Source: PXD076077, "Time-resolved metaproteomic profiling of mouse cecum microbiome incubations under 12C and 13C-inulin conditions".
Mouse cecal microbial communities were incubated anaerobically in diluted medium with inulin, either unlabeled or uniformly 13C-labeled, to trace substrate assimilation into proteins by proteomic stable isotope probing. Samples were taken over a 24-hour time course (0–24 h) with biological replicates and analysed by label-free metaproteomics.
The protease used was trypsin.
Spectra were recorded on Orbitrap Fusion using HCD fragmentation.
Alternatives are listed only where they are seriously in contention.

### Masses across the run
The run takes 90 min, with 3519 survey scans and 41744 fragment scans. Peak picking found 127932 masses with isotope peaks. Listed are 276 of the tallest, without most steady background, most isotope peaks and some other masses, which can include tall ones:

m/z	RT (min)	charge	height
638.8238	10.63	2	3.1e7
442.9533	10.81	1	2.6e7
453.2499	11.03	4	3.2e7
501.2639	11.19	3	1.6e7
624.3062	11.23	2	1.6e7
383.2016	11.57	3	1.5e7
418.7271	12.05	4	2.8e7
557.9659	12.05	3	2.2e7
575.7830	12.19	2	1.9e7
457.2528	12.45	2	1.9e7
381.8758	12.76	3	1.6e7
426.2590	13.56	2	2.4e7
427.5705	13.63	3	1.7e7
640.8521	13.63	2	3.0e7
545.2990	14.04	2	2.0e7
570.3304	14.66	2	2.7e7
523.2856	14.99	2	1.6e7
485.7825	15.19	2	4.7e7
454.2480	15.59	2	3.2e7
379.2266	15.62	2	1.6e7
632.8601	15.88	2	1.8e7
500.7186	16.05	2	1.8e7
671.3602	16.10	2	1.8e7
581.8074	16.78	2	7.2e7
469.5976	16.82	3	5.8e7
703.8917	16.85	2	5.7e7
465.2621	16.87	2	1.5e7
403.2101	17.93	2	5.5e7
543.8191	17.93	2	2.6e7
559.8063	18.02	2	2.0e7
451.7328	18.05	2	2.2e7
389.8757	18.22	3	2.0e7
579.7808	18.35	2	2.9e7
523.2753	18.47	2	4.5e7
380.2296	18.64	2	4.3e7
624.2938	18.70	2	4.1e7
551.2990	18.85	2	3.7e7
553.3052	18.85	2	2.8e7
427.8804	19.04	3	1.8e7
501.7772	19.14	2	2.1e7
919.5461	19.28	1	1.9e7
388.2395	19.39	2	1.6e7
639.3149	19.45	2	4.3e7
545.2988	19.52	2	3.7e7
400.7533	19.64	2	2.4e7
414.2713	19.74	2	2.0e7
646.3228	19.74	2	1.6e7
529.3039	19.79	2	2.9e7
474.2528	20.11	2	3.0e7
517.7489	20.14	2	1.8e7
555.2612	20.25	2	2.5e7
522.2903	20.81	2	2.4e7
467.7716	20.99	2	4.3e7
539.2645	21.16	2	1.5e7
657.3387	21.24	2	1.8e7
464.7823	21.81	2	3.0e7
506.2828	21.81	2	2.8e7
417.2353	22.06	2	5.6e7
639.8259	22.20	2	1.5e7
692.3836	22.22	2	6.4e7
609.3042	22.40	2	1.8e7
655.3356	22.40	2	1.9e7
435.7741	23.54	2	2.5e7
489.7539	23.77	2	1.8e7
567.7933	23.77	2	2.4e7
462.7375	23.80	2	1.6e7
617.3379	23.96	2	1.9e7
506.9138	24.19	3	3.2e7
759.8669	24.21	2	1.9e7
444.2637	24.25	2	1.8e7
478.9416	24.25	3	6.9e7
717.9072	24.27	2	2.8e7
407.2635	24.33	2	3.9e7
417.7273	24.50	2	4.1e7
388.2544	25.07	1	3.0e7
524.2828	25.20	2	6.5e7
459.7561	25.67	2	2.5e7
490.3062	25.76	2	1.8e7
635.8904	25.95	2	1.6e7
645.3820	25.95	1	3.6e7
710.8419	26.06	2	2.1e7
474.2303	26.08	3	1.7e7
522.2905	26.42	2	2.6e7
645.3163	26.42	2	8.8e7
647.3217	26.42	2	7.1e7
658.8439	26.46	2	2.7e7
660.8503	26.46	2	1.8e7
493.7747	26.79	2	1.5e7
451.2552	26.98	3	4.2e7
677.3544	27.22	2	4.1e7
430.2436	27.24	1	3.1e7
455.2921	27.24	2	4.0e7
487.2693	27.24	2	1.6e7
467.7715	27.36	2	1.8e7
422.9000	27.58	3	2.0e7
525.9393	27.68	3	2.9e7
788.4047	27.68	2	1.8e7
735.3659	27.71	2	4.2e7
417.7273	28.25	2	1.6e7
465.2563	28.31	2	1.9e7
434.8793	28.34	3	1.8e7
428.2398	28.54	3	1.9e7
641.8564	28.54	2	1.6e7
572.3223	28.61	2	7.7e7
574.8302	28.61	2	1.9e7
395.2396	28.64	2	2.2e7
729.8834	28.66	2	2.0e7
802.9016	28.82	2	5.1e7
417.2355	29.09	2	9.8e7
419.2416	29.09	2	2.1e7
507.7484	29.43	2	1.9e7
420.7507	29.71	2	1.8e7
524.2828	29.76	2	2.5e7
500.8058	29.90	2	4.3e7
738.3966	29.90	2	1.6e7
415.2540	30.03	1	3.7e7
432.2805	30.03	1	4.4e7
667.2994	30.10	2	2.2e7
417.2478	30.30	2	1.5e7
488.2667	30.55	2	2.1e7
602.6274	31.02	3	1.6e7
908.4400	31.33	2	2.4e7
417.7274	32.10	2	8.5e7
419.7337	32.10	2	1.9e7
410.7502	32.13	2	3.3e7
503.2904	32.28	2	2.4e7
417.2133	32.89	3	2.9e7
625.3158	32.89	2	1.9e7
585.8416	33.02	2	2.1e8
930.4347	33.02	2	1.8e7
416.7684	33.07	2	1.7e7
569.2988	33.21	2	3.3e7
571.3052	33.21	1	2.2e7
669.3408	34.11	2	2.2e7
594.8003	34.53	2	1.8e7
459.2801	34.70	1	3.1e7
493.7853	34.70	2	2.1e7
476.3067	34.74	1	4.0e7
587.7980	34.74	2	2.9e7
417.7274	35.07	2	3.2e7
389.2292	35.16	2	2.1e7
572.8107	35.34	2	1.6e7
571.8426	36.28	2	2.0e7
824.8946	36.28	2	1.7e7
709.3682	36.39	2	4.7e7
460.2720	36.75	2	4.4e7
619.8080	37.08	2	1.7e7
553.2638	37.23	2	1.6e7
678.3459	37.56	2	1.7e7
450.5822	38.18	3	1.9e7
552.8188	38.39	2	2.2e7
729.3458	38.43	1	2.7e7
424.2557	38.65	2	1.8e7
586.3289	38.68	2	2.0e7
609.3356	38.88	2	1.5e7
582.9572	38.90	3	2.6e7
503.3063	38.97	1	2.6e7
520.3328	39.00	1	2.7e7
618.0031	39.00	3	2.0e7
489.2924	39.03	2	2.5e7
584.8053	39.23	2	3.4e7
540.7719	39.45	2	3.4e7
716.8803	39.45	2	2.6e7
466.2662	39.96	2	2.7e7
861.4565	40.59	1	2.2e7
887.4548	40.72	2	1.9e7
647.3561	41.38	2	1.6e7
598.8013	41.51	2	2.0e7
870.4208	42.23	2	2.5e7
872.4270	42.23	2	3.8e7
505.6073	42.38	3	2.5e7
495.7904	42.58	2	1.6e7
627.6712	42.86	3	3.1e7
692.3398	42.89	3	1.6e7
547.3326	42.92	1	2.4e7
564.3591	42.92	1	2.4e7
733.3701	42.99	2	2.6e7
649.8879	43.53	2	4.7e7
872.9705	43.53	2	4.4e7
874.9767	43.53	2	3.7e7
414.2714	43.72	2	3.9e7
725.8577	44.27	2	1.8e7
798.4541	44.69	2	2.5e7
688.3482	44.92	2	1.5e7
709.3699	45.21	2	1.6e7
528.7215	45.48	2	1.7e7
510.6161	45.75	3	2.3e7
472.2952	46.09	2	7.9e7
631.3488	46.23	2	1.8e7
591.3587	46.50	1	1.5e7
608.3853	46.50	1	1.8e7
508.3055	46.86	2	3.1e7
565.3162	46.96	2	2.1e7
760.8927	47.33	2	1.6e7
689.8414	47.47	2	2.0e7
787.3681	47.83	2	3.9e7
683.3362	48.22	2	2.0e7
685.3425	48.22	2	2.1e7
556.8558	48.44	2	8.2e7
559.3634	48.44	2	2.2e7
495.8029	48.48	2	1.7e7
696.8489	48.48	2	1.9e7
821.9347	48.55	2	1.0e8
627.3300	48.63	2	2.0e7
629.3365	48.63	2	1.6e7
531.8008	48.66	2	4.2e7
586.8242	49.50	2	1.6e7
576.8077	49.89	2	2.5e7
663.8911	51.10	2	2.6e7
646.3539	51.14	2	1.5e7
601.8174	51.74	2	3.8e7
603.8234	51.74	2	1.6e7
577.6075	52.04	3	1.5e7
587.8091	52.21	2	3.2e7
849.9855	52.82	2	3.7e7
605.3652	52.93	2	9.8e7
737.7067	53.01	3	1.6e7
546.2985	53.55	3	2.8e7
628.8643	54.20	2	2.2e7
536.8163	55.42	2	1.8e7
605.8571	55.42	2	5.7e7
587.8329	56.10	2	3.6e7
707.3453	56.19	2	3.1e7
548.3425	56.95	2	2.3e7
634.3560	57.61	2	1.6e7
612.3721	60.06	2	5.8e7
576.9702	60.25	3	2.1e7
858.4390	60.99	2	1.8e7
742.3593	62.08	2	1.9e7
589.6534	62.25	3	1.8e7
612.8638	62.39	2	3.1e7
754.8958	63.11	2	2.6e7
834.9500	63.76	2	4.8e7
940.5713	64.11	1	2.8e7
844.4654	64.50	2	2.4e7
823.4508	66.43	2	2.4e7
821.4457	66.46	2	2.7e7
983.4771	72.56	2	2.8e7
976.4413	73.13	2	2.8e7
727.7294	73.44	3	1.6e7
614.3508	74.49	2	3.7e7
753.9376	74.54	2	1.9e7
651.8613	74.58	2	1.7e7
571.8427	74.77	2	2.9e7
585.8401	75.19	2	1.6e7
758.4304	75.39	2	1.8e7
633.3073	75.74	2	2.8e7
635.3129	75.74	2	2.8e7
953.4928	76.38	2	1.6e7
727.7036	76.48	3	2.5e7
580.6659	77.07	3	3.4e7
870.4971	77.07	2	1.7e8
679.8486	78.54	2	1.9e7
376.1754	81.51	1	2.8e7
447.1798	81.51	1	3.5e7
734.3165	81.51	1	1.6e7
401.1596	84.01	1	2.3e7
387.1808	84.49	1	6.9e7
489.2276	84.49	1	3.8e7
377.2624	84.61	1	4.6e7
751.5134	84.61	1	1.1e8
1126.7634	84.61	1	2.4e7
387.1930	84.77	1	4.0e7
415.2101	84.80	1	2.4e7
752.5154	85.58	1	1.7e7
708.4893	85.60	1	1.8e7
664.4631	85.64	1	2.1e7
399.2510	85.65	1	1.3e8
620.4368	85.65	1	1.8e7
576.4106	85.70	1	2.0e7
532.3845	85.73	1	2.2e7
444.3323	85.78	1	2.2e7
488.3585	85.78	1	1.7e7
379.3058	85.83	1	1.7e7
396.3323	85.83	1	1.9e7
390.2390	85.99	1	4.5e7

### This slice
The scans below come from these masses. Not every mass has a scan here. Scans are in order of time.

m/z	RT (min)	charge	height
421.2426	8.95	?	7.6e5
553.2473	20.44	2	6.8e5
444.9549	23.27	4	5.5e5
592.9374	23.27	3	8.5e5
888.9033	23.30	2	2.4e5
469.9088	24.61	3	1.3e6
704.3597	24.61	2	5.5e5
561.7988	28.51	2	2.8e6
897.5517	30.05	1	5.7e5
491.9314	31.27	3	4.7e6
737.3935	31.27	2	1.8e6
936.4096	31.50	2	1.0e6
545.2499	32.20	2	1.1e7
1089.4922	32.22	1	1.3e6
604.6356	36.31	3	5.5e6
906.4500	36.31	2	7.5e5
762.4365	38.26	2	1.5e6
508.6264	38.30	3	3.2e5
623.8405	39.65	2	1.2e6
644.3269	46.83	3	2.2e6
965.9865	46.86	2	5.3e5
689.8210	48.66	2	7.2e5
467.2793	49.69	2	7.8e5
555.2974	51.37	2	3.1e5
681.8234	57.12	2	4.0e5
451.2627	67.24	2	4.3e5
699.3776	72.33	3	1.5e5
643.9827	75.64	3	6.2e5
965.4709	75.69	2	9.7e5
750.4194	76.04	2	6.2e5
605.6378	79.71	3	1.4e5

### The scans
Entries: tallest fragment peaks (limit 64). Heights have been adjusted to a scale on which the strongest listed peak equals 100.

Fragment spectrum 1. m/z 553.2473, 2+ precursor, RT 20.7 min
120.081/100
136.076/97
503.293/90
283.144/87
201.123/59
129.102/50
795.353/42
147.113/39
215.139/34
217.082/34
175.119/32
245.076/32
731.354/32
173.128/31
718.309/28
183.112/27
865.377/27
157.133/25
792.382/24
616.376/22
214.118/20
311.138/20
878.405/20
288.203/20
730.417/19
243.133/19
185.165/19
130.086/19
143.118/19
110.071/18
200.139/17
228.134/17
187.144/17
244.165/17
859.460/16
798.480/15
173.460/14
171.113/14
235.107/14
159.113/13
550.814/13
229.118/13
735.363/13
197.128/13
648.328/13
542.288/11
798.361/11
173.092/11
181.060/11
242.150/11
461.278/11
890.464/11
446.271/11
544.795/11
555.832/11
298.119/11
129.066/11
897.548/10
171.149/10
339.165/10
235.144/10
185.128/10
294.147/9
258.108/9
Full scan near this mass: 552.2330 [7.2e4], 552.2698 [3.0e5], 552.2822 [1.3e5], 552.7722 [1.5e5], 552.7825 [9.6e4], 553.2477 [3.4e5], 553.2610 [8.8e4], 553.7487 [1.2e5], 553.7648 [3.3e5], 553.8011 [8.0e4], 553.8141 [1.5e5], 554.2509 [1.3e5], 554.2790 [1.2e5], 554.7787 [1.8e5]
Best match: FYSVDEAM[Oxidation]K
Confidence: highly likely, 90%
Peak annotations: imm F at 120.081; imm Y at 136.076; a(2) at 283.144; y(1)-H2O at 129.102; y(7) at 795.353; y(1) at 147.113; y(7)-CH4SO at 731.354; b(2) at 311.138; y(1)-NH3 at 130.086; y(2) at 294.147
Further peaks fit a co-eluting peptide: DEENIGGTLR [z=2] - y(1) at 175.119; b(2) at 245.076; y(2) at 288.203; y(4) at 446.271; y(5) at 503.293; y(6) at 616.376; y(7) at 730.417; y(8) at 859.460

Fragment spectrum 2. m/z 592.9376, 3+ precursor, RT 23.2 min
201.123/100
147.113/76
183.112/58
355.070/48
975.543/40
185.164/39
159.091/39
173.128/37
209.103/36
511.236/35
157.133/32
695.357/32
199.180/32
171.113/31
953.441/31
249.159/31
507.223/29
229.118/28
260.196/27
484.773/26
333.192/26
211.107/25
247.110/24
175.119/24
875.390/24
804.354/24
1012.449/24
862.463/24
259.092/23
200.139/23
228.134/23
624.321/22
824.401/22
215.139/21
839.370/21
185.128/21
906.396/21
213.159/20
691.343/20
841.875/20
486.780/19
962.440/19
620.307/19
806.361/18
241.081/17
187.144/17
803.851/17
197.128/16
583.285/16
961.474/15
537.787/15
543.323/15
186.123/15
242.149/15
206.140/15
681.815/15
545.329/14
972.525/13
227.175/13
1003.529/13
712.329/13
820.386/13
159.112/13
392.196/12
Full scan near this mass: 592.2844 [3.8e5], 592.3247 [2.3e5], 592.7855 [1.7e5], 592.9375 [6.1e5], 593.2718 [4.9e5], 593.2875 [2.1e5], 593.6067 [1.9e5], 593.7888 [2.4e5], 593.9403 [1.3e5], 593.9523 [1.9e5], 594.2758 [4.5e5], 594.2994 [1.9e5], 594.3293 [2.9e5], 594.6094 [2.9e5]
Best match: VADEHNVHYESYWK
Confidence: almost certain, 99%
Peak annotations: y(1) at 147.113; imm W at 159.091; b(2) at 171.113; y(2) at 333.192; y(6) at 875.390; y(12)++ 13C at 804.354; y(7) at 1012.449; y(13)++ at 839.370; y(12)++ at 803.851; y(4) at 583.285; y(10)++ at 681.815; y(5) at 712.329

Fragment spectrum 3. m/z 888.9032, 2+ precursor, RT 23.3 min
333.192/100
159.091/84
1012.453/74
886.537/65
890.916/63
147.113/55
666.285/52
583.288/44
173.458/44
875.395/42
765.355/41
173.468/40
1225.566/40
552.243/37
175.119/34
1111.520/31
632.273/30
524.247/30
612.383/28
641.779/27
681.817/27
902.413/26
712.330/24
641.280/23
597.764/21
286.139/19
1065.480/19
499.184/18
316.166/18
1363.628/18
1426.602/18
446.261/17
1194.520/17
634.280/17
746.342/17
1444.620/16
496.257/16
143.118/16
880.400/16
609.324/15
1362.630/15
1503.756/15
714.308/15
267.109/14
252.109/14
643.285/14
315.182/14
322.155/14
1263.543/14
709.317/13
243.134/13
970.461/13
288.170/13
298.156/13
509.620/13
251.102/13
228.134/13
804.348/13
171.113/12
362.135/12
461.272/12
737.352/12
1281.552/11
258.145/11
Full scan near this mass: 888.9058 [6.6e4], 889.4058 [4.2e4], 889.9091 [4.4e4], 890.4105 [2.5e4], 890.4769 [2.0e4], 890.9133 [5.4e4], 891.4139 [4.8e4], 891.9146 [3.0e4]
The same neutral mass as scan 2, at another charge and at about the same time. Shared peaks include scan 2's b(2), y(1), y(2), y(4), y(5), y(6), y(7) and y(10)++.
Best match: VADEHNVHYESYWK
Confidence: almost certain, 99%
Peak annotations: y(2) at 333.192; imm W at 159.091; y(7) at 1012.453; y(1) at 147.113; b(6) at 666.285; y(4) at 583.288; y(6) at 875.395; b(7) at 765.355; y(9) at 1225.566; b(5) at 552.243; y(8) at 1111.520; b(11)-H2O++ at 632.273; a(5) at 524.247; b(11)++ 13C at 641.779; y(10)++ at 681.817; b(8) at 902.413; y(5) at 712.330; b(11)++ at 641.280; b(10)++ at 597.764; b(3) at 286.139; b(9) at 1065.480; y(2)-NH3 at 316.166; y(10) 13C at 1363.628; b(12)-H2O at 1426.602; b(10) at 1194.520; y(11)++ at 746.342; b(12) at 1444.620; y(3) at 496.257; a(2) at 143.118; y(10) at 1362.630; int. EH at 267.109; int. HN at 252.109; y(2)-H2O at 315.182; b(11)-H2O at 1263.543; int. SY at 251.102; b(2) at 171.113; b(11) at 1281.552; a(3) at 258.145

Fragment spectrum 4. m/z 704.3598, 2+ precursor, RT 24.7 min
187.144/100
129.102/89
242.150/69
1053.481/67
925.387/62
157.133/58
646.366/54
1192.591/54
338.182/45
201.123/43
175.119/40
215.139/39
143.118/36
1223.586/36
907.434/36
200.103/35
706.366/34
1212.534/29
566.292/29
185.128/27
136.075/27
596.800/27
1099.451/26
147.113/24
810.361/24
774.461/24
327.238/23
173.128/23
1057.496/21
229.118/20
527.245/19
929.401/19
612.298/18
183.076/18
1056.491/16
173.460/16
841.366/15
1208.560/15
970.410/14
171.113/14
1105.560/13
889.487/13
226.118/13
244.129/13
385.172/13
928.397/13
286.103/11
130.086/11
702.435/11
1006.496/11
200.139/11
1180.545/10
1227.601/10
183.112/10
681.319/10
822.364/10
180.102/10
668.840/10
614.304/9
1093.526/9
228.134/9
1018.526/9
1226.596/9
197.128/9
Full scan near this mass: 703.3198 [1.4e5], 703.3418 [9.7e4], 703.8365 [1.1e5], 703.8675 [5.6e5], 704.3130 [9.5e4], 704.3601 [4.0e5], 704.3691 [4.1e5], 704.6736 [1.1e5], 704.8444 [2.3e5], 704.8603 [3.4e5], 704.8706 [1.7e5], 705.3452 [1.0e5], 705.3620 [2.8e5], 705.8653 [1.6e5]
Best match: AIGIKDEDVEYR
Confidence: almost certain, 99%
Peak annotations: b(3) at 242.150; y(8) at 1053.481; y(7) at 925.387; a(2) at 157.133; y(2) at 338.182; y(1) at 175.119; y(10) at 1223.586; y(4) at 566.292; b(2) at 185.128; imm Y at 136.075; y(6) at 810.361; y(8)++ at 527.245; y(10)++ at 612.298; y(5) at 681.319; y(11)++ at 668.840

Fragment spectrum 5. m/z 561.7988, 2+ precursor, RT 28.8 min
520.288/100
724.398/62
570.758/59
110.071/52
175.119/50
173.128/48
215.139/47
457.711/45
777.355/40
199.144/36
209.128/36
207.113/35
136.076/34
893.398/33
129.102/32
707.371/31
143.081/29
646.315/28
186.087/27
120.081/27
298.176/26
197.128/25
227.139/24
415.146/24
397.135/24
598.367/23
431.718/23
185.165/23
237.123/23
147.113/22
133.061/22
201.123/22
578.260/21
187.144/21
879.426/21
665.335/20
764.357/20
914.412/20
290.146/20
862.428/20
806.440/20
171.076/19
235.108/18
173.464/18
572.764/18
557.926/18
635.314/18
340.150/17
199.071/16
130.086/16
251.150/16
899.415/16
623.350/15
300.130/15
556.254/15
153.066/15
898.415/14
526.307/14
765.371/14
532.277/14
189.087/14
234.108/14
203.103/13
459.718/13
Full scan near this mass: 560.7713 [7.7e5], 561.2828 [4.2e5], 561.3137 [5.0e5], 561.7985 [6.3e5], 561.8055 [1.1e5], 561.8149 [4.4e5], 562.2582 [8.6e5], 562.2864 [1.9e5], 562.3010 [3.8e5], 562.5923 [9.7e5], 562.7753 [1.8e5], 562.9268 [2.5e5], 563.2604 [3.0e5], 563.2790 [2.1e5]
Best match: ANNVTTISFR
Confidence: highly likely, 90%
Peak annotations: y(6) at 724.398; y(1) at 175.119; y(6)-NH3 at 707.371; b(2) at 186.087; imm F at 120.081; y(7)-NH3 at 806.440; y(5) at 623.350; b(3) at 300.130

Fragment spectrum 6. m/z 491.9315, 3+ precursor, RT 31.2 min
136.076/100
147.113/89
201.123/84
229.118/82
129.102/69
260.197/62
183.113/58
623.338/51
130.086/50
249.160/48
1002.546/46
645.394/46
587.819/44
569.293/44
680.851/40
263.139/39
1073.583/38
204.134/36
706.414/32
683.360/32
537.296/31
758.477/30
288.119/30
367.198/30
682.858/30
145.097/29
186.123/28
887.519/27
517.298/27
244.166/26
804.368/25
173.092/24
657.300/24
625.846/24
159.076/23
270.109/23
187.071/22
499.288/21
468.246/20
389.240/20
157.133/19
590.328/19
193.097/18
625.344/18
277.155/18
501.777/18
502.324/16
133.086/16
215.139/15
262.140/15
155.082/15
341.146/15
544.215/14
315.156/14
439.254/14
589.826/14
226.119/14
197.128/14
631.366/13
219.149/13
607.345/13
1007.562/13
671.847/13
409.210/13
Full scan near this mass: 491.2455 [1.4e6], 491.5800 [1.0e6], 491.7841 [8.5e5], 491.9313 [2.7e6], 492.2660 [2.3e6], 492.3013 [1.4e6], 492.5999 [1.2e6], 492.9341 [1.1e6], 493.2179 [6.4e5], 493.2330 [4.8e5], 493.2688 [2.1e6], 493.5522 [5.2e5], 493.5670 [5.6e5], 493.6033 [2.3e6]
Best match: LDATADEIKQEIK
Confidence: almost certain, 99%
Peak annotations: y(1) at 147.113; a(2) at 201.123; b(2) at 229.118; y(1)-H2O at 129.102; y(2) at 260.197; y(11)++ at 623.338; y(1)-NH3 at 130.086; y(8) at 1002.546; y(5) at 645.394; y(10)++ at 587.819; y(12)++ at 680.851; y(9) at 1073.583; y(9)++ at 537.296; y(6) at 758.477; int. DAT at 288.119; int. AT-CO at 145.097; y(7) at 887.519; y(4) at 517.298; int. AT at 173.092; int. DA-CO at 159.076; int. DAT-H2O at 270.109; int. DA at 187.071; y(4)-H2O at 499.288; y(3) at 389.240; y(8)++ at 501.777; int. AT-H2O at 155.082; y(12)-H2O++ at 671.847
Further peaks fit a co-eluting peptide: GYEHGIFVTTYGK [z=3] - y(2) at 204.134; y(3) at 367.198; y(4) at 468.246; b(5) at 544.215; y(5) at 569.293; b(6) at 657.300; b(7) at 804.368

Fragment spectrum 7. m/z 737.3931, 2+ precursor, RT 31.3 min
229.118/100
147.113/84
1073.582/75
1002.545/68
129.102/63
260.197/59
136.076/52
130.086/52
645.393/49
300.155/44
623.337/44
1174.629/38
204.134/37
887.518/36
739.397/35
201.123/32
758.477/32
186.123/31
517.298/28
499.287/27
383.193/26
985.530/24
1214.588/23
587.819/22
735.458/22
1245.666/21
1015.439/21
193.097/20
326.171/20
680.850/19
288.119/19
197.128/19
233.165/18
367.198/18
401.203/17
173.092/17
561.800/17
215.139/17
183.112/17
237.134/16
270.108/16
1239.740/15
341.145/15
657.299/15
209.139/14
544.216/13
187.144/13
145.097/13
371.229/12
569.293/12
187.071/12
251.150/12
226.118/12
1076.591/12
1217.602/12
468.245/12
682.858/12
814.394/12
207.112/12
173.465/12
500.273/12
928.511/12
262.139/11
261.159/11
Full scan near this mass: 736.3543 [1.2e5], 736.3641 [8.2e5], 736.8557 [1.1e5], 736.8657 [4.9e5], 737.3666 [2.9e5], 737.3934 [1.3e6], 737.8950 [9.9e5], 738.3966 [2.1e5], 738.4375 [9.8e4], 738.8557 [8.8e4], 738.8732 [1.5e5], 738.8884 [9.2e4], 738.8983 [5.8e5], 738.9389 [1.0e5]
Same neutral mass as scan 6, in a different charge state and at about the same time. Recurring here: scan 6's y(5), y(6), y(7), y(8), y(9), y(10)++, y(11)++ and y(12)++.
Best match: LDATADEIKQEIK
Confidence: almost certain, 99%
Peak annotations: b(2) at 229.118; y(1) at 147.113; y(9) at 1073.582; y(8) at 1002.545; y(1)-H2O at 129.102; y(2) at 260.197; y(1)-NH3 at 130.086; y(5) at 645.393; b(3) at 300.155; y(11)++ at 623.337; y(10) at 1174.629; y(7) at 887.518; a(2) at 201.123; y(6) at 758.477; y(4) at 517.298; y(4)-H2O at 499.287; b(4)-H2O at 383.193; b(11) at 1214.588; y(10)++ at 587.819; y(11) at 1245.666; y(12)++ at 680.850; int. DAT at 288.119; b(4) at 401.203; int. AT at 173.092; int. DAT-H2O at 270.108; int. AT-CO at 145.097; y(3)-H2O at 371.229; int. DA at 187.071; y(4)-NH3 at 500.273
Further peaks fit a co-eluting peptide: GYEHGIFVTTYGK [z=2] - y(2) at 204.134; y(3) at 367.198; y(4) at 468.245; b(5) at 544.216; y(5) at 569.293; b(6) at 657.299; y(8) at 928.511; y(9) at 985.530

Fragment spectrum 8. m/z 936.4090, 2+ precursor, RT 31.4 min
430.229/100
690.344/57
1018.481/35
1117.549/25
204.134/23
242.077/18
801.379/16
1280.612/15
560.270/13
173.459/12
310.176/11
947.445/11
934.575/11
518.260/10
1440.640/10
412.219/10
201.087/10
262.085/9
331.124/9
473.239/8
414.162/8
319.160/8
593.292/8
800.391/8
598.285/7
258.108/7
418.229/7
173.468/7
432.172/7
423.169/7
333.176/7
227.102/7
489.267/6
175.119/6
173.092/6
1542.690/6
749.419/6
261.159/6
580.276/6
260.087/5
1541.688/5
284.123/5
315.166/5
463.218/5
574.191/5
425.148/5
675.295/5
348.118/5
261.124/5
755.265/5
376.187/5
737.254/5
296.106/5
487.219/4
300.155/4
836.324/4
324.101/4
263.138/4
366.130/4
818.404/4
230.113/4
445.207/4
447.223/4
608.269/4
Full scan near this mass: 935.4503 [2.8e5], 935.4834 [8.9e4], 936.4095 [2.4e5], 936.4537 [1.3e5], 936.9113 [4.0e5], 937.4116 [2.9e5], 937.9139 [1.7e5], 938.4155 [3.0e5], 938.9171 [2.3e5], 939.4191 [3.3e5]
Best match: DSGATC[Carbamidomethyl]YVAEQPYPEGK
Confidence: almost certain, 99%
Peak annotations: y(4) at 430.229; y(6) at 690.344; y(9) at 1018.481; y(10) at 1117.549; y(2) at 204.134; b(3)-H2O at 242.077; y(7)-NH3 at 801.379; y(11) at 1280.612; y(8) at 947.445; y(12) at 1440.640; y(4)-H2O at 412.219; int. AE at 201.087; int. TC[Carbamidomethyl] at 262.085; b(4) at 331.124; b(5)-H2O at 414.162; y(5) at 593.292; y(7)-H2O at 800.391; int. EQ at 258.108; b(5) at 432.172; int. C[Carbamidomethyl]YV at 423.169; y(3) at 333.176; int. PE at 227.102; int. AT at 173.092; y(13) 13C at 1542.690; b(3) at 260.087; y(13) at 1541.688; int. PEG at 284.123; y(3)-H2O at 315.166; int. YVAE at 463.218; b(6)-H2O at 574.191; int. TC[Carbamidomethyl]Y at 425.148; int. PY at 261.124; b(7) at 755.265; b(7)-H2O at 737.254; int. C[Carbamidomethyl]Y-CO at 296.106; int. PYPE at 487.219; int. VAE at 300.155; b(8)-H2O at 836.324; int. C[Carbamidomethyl]Y at 324.101; int. YV at 263.138; y(7) at 818.404; int. GAT at 230.113

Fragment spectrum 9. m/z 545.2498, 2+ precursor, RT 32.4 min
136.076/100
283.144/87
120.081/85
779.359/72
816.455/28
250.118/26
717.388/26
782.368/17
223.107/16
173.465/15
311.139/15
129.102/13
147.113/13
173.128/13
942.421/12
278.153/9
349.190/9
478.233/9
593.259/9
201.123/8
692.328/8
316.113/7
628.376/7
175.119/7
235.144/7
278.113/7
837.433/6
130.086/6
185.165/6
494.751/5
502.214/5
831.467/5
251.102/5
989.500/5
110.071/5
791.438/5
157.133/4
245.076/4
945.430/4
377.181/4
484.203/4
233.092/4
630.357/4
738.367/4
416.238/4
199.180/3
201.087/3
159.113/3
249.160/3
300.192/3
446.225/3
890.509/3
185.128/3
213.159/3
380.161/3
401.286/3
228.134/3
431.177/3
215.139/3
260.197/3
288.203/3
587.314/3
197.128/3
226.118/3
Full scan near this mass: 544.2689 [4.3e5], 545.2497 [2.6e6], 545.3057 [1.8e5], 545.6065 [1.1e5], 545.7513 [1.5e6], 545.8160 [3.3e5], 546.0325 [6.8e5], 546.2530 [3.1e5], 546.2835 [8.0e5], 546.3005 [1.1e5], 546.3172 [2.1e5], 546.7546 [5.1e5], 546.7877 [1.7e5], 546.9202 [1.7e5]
Compared with scan 1, this peptide measures about 15.99 Da lighter. Shared peaks include scan 1's b(2) and y(1). Shifted by that mass: scan 1's y(2) to 278.153, y(7) to 779.359.
Best match: FYSVDEAMK
Confidence: almost certain, 99%
Peak annotations: imm Y at 136.076; a(2) at 283.144; imm F at 120.081; y(7) at 779.359; int. YS-CO at 223.107; b(2) at 311.139; y(1)-H2O at 129.102; y(1) at 147.113; y(8) at 942.421; y(2) at 278.153; y(3) at 349.190; y(4) at 478.233; y(5) at 593.259; y(6) at 692.328; int. DEA at 316.113; y(1)-NH3 at 130.086; int. YS at 251.102; int. DE at 245.076; int. YS-H2O at 233.092; int. EA at 201.087; b(3)-H2O at 380.161; int. SVDE at 431.177

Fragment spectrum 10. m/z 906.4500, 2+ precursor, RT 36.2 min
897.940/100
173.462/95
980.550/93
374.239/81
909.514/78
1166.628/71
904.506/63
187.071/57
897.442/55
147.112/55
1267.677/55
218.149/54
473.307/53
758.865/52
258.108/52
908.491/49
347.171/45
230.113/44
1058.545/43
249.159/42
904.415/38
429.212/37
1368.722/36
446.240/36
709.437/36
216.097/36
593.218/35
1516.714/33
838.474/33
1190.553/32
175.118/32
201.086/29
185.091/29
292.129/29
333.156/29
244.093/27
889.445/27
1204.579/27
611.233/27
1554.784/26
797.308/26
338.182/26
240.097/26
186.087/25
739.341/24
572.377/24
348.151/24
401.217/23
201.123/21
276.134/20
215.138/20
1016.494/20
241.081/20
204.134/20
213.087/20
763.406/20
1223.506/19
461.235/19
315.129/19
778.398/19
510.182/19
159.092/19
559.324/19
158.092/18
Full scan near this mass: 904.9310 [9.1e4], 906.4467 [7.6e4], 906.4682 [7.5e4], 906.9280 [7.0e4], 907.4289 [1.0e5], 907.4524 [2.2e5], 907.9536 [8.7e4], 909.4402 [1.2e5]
Best match: QEGETTWAAEHVVGVAK
Confidence: almost certain, 99%
Peak annotations: parent-NH3++ at 897.940; y(10) at 980.550; y(4) at 374.239; y(9) at 909.514; y(11) at 1166.628; int. EG at 187.071; parent-H2O++ at 897.442; y(1) at 147.112; y(12) at 1267.677; y(2) at 218.149; y(5) at 473.307; b(2) at 258.108; a(2) at 230.113; y(13) at 1368.722; y(7) at 709.437; y(8) at 838.474; int. AE at 201.086; y(15) at 1554.784; b(2)-H2O at 240.097; b(14)-H2O++ at 739.341; y(6) at 572.377; y(2)-NH3 at 201.123; b(2)-NH3 at 241.081; b(3) at 315.129; imm W at 159.092

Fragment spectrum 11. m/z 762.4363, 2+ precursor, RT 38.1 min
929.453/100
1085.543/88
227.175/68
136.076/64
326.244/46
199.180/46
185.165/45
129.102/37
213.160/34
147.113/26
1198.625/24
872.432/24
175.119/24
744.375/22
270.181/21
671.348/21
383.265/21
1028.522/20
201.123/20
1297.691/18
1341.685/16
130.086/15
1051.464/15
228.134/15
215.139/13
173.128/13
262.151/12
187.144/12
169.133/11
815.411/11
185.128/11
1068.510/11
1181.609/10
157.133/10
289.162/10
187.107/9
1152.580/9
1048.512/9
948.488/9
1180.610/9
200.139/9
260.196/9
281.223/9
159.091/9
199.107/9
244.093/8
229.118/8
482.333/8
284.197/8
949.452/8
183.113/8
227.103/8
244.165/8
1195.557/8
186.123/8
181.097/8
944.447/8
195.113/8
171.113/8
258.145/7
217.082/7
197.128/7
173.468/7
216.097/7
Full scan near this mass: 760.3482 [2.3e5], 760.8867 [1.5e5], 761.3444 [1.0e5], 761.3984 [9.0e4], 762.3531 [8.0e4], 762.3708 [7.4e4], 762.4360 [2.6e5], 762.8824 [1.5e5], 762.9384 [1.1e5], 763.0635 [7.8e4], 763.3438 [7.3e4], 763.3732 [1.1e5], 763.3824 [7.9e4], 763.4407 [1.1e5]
Best match: IIVIGVGGAGNNAVNR
Confidence: almost certain, 99%
Peak annotations: y(10) at 929.453; y(12) at 1085.543; b(2) at 227.175; b(3) at 326.244; a(2) at 199.180; int. IV-CO at 185.165; int. IV at 213.160; y(13) at 1198.625; y(9) at 872.432; y(1) at 175.119; y(7) at 744.375; int. VIG at 270.181; int. IVIG at 383.265; y(11) at 1028.522; y(14) at 1297.691; y(8) at 815.411; y(12)-NH3 at 1068.510; y(13)-NH3 at 1181.609; y(2) at 289.162; int. IG at 171.113

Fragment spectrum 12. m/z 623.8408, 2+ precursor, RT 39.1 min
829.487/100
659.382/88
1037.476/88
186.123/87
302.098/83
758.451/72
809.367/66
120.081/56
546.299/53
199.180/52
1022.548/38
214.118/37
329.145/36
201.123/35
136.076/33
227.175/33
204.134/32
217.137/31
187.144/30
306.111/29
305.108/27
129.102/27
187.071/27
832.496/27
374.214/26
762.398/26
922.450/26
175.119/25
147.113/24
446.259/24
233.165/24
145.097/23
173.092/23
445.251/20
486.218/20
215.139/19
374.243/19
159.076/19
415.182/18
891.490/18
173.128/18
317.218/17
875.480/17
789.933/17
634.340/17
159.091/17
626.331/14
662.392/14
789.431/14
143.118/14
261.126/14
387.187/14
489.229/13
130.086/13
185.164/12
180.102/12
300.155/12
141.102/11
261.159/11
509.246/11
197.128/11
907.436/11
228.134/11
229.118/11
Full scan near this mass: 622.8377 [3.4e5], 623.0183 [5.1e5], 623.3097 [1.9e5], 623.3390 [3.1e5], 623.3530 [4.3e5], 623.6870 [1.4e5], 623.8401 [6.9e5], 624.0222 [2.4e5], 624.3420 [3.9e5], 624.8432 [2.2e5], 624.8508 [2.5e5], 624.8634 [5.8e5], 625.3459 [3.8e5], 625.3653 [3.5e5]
Best match: DADIAVITAGAAR isolated at M+3
Confidence: almost certain, 99%
Peak annotations: y(9) at 829.487; y(7) at 659.382; b(3) at 302.098; y(8) at 758.451; y(6) at 546.299; b(2) at 187.071; y(4) at 374.214; y(1) at 175.119; y(5) at 445.251; b(5) at 486.218; a(2) at 159.076; b(4) at 415.182; a(4) at 387.187; int. ADI at 300.155

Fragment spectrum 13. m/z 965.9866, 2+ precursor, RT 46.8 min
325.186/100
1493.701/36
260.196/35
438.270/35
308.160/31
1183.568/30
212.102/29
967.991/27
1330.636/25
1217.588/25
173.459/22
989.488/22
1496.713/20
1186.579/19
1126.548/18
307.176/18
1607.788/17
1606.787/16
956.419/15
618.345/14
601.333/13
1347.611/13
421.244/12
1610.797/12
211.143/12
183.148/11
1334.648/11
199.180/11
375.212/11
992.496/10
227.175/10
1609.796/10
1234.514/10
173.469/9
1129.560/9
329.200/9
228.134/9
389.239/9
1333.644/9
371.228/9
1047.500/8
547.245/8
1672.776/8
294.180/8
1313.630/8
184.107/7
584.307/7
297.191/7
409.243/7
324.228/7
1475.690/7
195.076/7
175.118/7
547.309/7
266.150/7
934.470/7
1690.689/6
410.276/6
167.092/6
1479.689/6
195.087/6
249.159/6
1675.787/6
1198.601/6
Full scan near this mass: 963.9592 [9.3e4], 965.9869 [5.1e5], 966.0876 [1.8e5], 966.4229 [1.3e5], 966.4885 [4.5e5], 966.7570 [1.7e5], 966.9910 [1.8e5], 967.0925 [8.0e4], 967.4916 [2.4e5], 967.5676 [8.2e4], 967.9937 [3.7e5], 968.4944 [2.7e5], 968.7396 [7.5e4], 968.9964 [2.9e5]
Best match: NPIIYFGHGAQDASAELK
Confidence: almost certain, 99%
Peak annotations: b(3) at 325.186; y(14) at 1493.701; y(2) at 260.196; b(4) at 438.270; b(3)-NH3 at 308.160; y(12) at 1183.568; b(2) at 212.102; y(13) at 1330.636; y(10) at 989.488; y(11) at 1126.548; b(3)-H2O at 307.176; y(15) 13C at 1607.788; y(15) at 1606.787; y(6) at 618.345; b(5) at 601.333; b(4)-NH3 at 421.244; int. PI at 211.143; int. PI-CO at 183.148; int. II-CO at 199.180; int. II at 227.175; y(3) at 389.239; y(3)-H2O at 371.228; b(12) at 1313.630; a(2) at 184.107; b(5)-NH3 at 584.307; a(3) at 297.191; int. PII at 324.228; y(14)-H2O at 1475.690; b(2)-NH3 at 195.076; y(5) at 547.309; a(4) at 410.276; int. GH-CO at 167.092; int. GH at 195.087; b(11) at 1198.601

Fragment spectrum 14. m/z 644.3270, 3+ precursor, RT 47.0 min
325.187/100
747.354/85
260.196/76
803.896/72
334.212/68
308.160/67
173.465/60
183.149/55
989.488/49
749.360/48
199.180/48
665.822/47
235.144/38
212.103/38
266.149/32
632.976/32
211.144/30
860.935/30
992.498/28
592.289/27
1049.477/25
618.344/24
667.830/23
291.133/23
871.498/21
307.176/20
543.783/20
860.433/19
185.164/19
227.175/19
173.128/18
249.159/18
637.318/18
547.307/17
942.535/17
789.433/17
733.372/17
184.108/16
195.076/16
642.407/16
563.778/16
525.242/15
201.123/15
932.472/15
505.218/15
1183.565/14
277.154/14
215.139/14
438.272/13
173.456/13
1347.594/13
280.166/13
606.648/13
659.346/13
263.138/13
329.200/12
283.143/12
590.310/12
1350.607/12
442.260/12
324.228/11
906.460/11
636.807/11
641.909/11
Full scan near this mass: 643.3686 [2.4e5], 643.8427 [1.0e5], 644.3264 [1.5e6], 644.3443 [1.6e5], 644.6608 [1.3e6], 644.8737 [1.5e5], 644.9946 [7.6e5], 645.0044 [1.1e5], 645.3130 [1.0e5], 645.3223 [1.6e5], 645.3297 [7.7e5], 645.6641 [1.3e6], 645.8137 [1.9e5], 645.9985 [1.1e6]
The same neutral mass as scan 13, in a different charge state and at about the same time. Shared peaks include that scan's b(2), b(3), b(4), y(2), y(5), y(6), y(10) and y(12).
Best match: NPIIYFGHGAQDASAELK
Confidence: almost certain, 99%
Peak annotations: b(3) at 325.187; y(14)++ at 747.354; y(2) at 260.196; y(15)++ at 803.896; b(3)-NH3 at 308.160; int. PI-CO at 183.149; y(10) at 989.488; int. II-CO at 199.180; y(13)++ at 665.822; b(2) at 212.103; int. PI at 211.144; y(16)++ 13C at 860.935; y(12)++ at 592.289; y(6) at 618.344; b(3)-H2O at 307.176; y(16)++ at 860.433; int. II at 227.175; int. IY-CO at 249.159; y(5) at 547.307; y(7) at 733.372; a(2) at 184.108; b(2)-NH3 at 195.076; y(11)++ at 563.778; y(9) at 932.472; int. YFGH at 505.218; y(12) at 1183.565; int. IY at 277.154; b(4) at 438.272; int. PII at 324.228

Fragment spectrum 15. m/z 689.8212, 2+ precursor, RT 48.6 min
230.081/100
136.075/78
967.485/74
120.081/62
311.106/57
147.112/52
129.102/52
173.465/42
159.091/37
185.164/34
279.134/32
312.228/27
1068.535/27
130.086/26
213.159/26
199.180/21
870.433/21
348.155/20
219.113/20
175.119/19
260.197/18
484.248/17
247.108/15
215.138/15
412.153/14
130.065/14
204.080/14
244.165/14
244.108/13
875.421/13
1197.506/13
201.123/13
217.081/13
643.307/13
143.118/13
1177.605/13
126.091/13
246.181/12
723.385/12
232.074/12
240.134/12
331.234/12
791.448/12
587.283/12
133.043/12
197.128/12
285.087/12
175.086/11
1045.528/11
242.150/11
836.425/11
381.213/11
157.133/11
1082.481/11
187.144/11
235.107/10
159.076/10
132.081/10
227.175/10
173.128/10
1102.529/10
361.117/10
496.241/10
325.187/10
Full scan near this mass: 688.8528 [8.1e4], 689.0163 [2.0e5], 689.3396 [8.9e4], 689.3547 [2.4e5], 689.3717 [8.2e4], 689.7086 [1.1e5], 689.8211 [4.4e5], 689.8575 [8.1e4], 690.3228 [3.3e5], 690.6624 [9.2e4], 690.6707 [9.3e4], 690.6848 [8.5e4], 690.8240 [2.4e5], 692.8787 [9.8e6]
Best match: YM[Oxidation]TPGGIFDAYK
Confidence: almost certain, 99%
Peak annotations: imm Y at 136.075; y(9) at 967.485; imm F at 120.081; b(2) at 311.106; y(1) at 147.112; y(1)-H2O at 129.102; y(10) at 1068.535; y(1)-NH3 at 130.086; y(8) at 870.433; b(3)-CH4SO at 348.155; y(9)++ at 484.248; b(2)-CH4SO at 247.108; b(3) at 412.153; y(5) at 643.307; int. PGGIFD at 587.283; y(3) at 381.213; y(4) at 496.241; int. PGGI at 325.187

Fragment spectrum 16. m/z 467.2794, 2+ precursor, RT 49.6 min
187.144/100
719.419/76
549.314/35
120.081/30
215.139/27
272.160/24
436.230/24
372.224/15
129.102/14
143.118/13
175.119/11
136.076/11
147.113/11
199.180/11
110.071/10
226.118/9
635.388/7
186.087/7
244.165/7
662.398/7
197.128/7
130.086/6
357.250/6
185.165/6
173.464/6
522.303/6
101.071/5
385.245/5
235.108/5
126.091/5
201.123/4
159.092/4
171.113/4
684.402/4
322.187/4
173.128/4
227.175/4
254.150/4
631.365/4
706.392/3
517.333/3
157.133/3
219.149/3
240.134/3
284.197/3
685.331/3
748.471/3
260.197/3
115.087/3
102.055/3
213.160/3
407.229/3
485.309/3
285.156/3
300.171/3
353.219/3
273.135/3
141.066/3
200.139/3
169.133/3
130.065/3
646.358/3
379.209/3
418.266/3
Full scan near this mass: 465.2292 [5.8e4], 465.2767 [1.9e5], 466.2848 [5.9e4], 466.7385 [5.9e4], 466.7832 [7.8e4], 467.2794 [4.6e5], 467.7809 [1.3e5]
Best match: TIGLIGFGR
Confidence: about even, 50%
Other contenders: TLGLIGFGR (about even, 50%)
Peak annotations (best match): a(2) at 187.144; y(7) at 719.419; y(5) at 549.314; imm F at 120.081; b(2) at 215.139; b(3) at 272.160; y(4) at 436.230; int. IG-CO at 143.118; y(1) at 175.119; int. LI-CO at 199.180; a(3) at 244.165; y(6) at 662.398; b(2)-H2O at 197.128; a(4) at 357.250; b(4) at 385.245; int. IG at 171.113; b(7)-H2O at 684.402; int. LI at 227.175; b(3)-H2O at 254.150; int. IGL at 284.197; y(3) at 379.209

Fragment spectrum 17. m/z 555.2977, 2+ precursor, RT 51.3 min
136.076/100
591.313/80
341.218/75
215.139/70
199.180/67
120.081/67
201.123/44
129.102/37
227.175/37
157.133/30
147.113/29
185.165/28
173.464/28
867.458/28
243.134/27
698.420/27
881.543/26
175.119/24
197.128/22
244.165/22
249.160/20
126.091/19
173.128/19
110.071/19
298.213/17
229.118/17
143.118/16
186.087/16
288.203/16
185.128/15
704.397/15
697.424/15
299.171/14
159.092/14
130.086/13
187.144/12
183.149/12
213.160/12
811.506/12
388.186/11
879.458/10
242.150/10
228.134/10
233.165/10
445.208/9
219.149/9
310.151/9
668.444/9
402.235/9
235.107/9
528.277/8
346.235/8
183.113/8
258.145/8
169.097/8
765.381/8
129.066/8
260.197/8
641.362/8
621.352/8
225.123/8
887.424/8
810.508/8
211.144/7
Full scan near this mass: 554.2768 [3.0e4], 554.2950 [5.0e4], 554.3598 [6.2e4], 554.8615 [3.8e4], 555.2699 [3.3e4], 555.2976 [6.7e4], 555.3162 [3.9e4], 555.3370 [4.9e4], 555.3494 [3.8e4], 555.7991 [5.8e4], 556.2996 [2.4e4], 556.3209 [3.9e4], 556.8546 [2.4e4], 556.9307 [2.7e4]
Best match: EIYLPAFEK
Confidence: almost certain, 99%
Peak annotations: imm Y at 136.076; y(5) at 591.313; a(2) at 215.139; imm F at 120.081; y(1)-H2O at 129.102; y(1) at 147.113; y(7) at 867.458; b(2) at 243.134; y(6) at 704.397; y(1)-NH3 at 130.086; b(3)-H2O at 388.186; int. PAFE at 445.208; y(2)-H2O at 258.145; b(2)-H2O at 225.123

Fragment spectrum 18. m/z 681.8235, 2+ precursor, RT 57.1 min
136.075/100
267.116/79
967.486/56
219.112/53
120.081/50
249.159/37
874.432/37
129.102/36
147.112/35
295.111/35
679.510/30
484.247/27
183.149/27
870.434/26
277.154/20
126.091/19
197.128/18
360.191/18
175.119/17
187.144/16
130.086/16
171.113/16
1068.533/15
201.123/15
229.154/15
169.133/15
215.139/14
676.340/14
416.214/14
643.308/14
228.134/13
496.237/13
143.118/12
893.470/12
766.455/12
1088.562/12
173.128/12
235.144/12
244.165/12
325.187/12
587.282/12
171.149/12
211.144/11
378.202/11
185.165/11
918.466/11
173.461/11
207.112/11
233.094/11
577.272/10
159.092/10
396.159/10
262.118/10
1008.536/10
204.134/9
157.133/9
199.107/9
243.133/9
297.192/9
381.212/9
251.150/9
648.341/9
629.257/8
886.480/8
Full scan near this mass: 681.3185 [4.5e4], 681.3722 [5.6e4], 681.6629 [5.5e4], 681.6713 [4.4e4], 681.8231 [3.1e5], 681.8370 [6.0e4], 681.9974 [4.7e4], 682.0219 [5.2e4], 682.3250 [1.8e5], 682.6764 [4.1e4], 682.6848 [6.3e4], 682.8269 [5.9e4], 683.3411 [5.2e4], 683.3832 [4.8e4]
Relative to scan 15, the neutral mass is about 16.00 Da lighter. The peaks in common include that scan's y(1), y(3), y(4), y(5), y(8), y(9), y(9)++ and y(10). Shifted by that mass: that scan's b(2) to 295.111, b(3) to 396.159.
Best match: YMTPGGIFDAYK
Confidence: almost certain, 99%
Peak annotations: imm Y at 136.075; a(2) at 267.116; y(9) at 967.486; imm F at 120.081; y(1)-H2O at 129.102; y(1) at 147.112; b(2) at 295.111; y(9)++ at 484.247; y(8) at 870.434; y(1)-NH3 at 130.086; y(10) at 1068.533; y(5) at 643.308; int. GGI at 228.134; y(4) at 496.237; int. PGGI at 325.187; int. PGGIFD at 587.282; b(3) at 396.159; y(3) at 381.212

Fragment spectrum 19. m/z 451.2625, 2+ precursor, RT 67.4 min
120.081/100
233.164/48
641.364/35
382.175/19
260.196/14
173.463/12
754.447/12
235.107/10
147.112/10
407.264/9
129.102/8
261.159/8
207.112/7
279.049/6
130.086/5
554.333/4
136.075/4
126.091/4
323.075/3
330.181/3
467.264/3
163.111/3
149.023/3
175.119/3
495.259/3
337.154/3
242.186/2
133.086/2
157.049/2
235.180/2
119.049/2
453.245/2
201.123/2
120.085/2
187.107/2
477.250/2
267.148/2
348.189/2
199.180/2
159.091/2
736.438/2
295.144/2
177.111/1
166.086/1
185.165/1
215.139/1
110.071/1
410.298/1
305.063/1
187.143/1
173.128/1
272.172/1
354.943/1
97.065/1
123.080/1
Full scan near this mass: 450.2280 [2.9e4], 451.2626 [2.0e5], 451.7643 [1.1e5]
Best match: FLSFFLK
Confidence: highly likely, 90%
Peak annotations: imm F at 120.081; a(2) at 233.164; y(5) at 641.364; int. SFF at 382.175; y(2) at 260.196; y(6) at 754.447; int. SF at 235.107; y(1) at 147.112; y(3) at 407.264; y(1)-H2O at 129.102; b(2) at 261.159; int. SF-CO at 207.112; y(1)-NH3 at 130.086; y(4) at 554.333; b(3)-H2O at 330.181; a(4) at 467.264; b(4) at 495.259; y(2)-H2O at 242.186; int. LS at 201.123; b(4)-H2O at 477.250; int. FF-CO at 267.148; b(3) at 348.189; y(6)-H2O at 736.438; int. FF at 295.144; int. LS-CO at 173.128

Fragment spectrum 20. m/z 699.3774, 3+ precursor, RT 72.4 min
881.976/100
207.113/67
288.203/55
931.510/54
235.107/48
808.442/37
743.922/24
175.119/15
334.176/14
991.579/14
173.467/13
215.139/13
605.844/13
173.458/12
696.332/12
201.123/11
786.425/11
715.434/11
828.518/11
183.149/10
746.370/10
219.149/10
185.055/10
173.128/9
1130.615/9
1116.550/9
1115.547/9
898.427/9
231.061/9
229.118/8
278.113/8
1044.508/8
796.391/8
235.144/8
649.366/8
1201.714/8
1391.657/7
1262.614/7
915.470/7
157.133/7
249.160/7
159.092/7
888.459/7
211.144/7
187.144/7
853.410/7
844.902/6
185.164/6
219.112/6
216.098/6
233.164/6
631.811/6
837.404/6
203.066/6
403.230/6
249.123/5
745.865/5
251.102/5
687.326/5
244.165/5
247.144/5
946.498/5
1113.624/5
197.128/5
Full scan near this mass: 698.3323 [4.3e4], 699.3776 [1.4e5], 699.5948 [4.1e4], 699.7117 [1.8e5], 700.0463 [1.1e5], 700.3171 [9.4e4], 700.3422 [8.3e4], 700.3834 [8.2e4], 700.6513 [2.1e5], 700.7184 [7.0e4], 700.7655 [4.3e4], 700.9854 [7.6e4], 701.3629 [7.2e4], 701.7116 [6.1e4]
Best match: AYVFESLRPTPE[Methyl]LSFAVR
Confidence: less likely, 35%
Other contenders: something else (more likely than not, 65%)
Peak annotations: y(15)++ at 881.976; a(2) at 207.113; y(16)++ at 931.510; b(2) at 235.107; y(14)++ at 808.442; y(13)++ at 743.922; y(1) at 175.119; b(3) at 334.176; int. SL at 201.123; int. VF-CO at 219.149; int. SL-CO at 173.128; y(10) at 1130.615; int. FA at 219.112; int. VF at 247.144

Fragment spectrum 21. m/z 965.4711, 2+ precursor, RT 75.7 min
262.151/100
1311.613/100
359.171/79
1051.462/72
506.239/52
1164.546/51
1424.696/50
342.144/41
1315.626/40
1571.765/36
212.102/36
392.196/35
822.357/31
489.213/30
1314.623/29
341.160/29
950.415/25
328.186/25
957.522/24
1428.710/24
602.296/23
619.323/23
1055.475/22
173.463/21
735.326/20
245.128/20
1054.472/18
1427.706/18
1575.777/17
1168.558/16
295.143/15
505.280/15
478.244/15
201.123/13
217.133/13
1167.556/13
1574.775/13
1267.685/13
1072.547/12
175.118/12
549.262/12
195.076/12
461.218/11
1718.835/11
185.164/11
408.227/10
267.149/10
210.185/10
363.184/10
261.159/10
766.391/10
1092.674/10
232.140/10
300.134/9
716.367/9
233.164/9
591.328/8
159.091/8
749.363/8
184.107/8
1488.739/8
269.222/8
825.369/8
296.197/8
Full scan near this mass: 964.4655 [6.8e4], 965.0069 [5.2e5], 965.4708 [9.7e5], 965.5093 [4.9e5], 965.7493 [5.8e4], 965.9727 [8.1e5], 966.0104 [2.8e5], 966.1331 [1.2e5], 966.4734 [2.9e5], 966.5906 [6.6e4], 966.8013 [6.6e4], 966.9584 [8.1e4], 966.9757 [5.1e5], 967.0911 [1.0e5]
Best match: NPFFIFLTQSGETADSR
Confidence: almost certain, 99%
Peak annotations: y(2) at 262.151; y(12) at 1311.613; b(3) at 359.171; y(10) at 1051.462; b(4) at 506.239; y(11) at 1164.546; y(13) at 1424.696; b(3)-NH3 at 342.144; y(14) at 1571.765; b(2) at 212.102; int. PFF at 392.196; y(8) at 822.357; b(4)-NH3 at 489.213; b(3)-H2O at 341.160; y(9) at 950.415; b(5)-NH3 at 602.296; b(5) at 619.323; y(7) at 735.326; int. PF at 245.128; int. FF at 295.143; int. PFFI at 505.280; a(4) at 478.244; int. PF-CO at 217.133; y(1) at 175.118; y(5) at 549.262; b(2)-NH3 at 195.076; y(15) at 1718.835; int. FFI at 408.227; int. FF-CO at 267.149; int. FI at 261.159; b(6) at 766.391; int. FI-CO at 233.164; a(5) at 591.328; b(6)-NH3 at 749.363; a(2) at 184.107

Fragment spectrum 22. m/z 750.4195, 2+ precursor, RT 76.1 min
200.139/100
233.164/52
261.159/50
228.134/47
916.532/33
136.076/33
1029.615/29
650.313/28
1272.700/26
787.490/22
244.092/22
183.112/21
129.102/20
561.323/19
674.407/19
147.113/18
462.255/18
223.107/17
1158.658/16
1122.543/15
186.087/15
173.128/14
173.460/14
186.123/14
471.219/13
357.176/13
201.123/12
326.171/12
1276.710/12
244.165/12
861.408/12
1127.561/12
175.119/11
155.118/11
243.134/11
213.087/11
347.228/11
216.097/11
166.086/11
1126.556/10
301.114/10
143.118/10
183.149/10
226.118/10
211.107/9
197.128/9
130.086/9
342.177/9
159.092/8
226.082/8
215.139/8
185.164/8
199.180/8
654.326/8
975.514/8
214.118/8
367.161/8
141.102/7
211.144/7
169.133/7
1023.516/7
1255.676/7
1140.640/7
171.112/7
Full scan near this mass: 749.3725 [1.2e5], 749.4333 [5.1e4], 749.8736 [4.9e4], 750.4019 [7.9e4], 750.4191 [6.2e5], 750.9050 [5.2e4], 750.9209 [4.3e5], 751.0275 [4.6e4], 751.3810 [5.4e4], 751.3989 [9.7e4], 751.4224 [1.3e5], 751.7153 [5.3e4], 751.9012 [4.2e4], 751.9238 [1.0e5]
Best match: NLNELELLVDTVK
Confidence: almost certain, 99%
Peak annotations: a(2) at 200.139; b(2) at 228.134; y(8) at 916.532; y(9) at 1029.615; y(11) at 1272.700; y(7) at 787.490; y(1)-H2O at 129.102; y(5) at 561.323; y(6) at 674.407; y(1) at 147.113; y(4) at 462.255; y(10) at 1158.658; b(4) at 471.219; int. LNE at 357.176; y(3) at 347.228; b(2)-NH3 at 211.107; y(1)-NH3 at 130.086; b(3) at 342.177; y(11)-NH3 at 1255.676; y(10)-H2O at 1140.640

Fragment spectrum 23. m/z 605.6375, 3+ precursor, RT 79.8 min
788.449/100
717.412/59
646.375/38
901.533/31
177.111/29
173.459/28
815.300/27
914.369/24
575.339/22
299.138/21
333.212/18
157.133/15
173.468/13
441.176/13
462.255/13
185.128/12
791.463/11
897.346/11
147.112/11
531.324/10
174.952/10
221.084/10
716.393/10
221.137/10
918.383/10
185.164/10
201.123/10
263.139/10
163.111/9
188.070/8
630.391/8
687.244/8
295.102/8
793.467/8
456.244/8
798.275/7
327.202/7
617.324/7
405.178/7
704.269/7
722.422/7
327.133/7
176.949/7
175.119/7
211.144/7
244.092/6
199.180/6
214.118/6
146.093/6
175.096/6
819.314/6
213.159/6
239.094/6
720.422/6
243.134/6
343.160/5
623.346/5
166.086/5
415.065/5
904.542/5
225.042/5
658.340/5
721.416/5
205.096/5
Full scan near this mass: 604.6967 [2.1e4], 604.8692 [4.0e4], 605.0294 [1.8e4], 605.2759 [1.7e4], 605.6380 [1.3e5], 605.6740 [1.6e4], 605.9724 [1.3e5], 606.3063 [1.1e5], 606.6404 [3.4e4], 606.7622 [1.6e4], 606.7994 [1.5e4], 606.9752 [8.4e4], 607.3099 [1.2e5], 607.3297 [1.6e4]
Best match: YYNMDQVIAAALESVK
Confidence: almost certain, 99%
Peak annotations: y(8) at 788.449; y(7) at 717.412; y(6) at 646.375; y(9) at 901.533; b(6) at 815.300; b(7) at 914.369; y(5) at 575.339; a(2) at 299.138; y(3) at 333.212; int. IA-CO at 157.133; b(3) at 441.176; y(4) at 462.255; int. IA at 185.128; b(7)-NH3 at 897.346; y(1) at 147.112; int. VI-CO at 185.164; b(5) at 687.244; int. DQVI at 456.244; b(6)-NH3 at 798.275; int. IAAA at 327.202; b(2) at 327.133; int. DQ at 244.092; int. AAA at 214.118; int. VI at 213.159; int. LE at 243.134; int. DQV at 343.160

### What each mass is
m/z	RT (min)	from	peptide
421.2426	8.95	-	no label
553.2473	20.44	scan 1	FYSVDEAM[Oxidation]K
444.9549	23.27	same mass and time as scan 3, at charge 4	VADEHNVHYESYWK
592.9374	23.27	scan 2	VADEHNVHYESYWK
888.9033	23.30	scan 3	VADEHNVHYESYWK
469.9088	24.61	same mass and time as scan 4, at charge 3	AIGIKDEDVEYR
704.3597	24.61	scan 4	AIGIKDEDVEYR
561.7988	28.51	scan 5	ANNVTTISFR
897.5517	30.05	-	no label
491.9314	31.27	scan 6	LDATADEIKQEIK
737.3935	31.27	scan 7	LDATADEIKQEIK
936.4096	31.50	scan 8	DSGATC[Carbamidomethyl]YVAEQPYPEGK
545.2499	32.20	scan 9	FYSVDEAMK
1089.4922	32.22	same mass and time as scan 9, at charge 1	FYSVDEAMK
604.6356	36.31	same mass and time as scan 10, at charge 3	QEGETTWAAEHVVGVAK
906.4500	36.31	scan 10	QEGETTWAAEHVVGVAK
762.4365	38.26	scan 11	IIVIGVGGAGNNAVNR
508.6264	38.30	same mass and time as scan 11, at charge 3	IIVIGVGGAGNNAVNR
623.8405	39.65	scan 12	DADIAVITAGAAR isolated at M+3
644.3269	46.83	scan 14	NPIIYFGHGAQDASAELK
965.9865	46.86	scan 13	NPIIYFGHGAQDASAELK
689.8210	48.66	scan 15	YM[Oxidation]TPGGIFDAYK
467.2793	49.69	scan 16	TIGLIGFGR (I or L uncertain)
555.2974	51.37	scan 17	EIYLPAFEK
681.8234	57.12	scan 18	YMTPGGIFDAYK
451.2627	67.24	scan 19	FLSFFLK
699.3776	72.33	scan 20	AYVFESLRPTPE[Methyl]LSFAVR (only a guess)
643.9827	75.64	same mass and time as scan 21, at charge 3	NPFFIFLTQSGETADSR
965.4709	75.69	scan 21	NPFFIFLTQSGETADSR
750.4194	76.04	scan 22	NLNELELLVDTVK
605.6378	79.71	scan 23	YYNMDQVIAAALESVK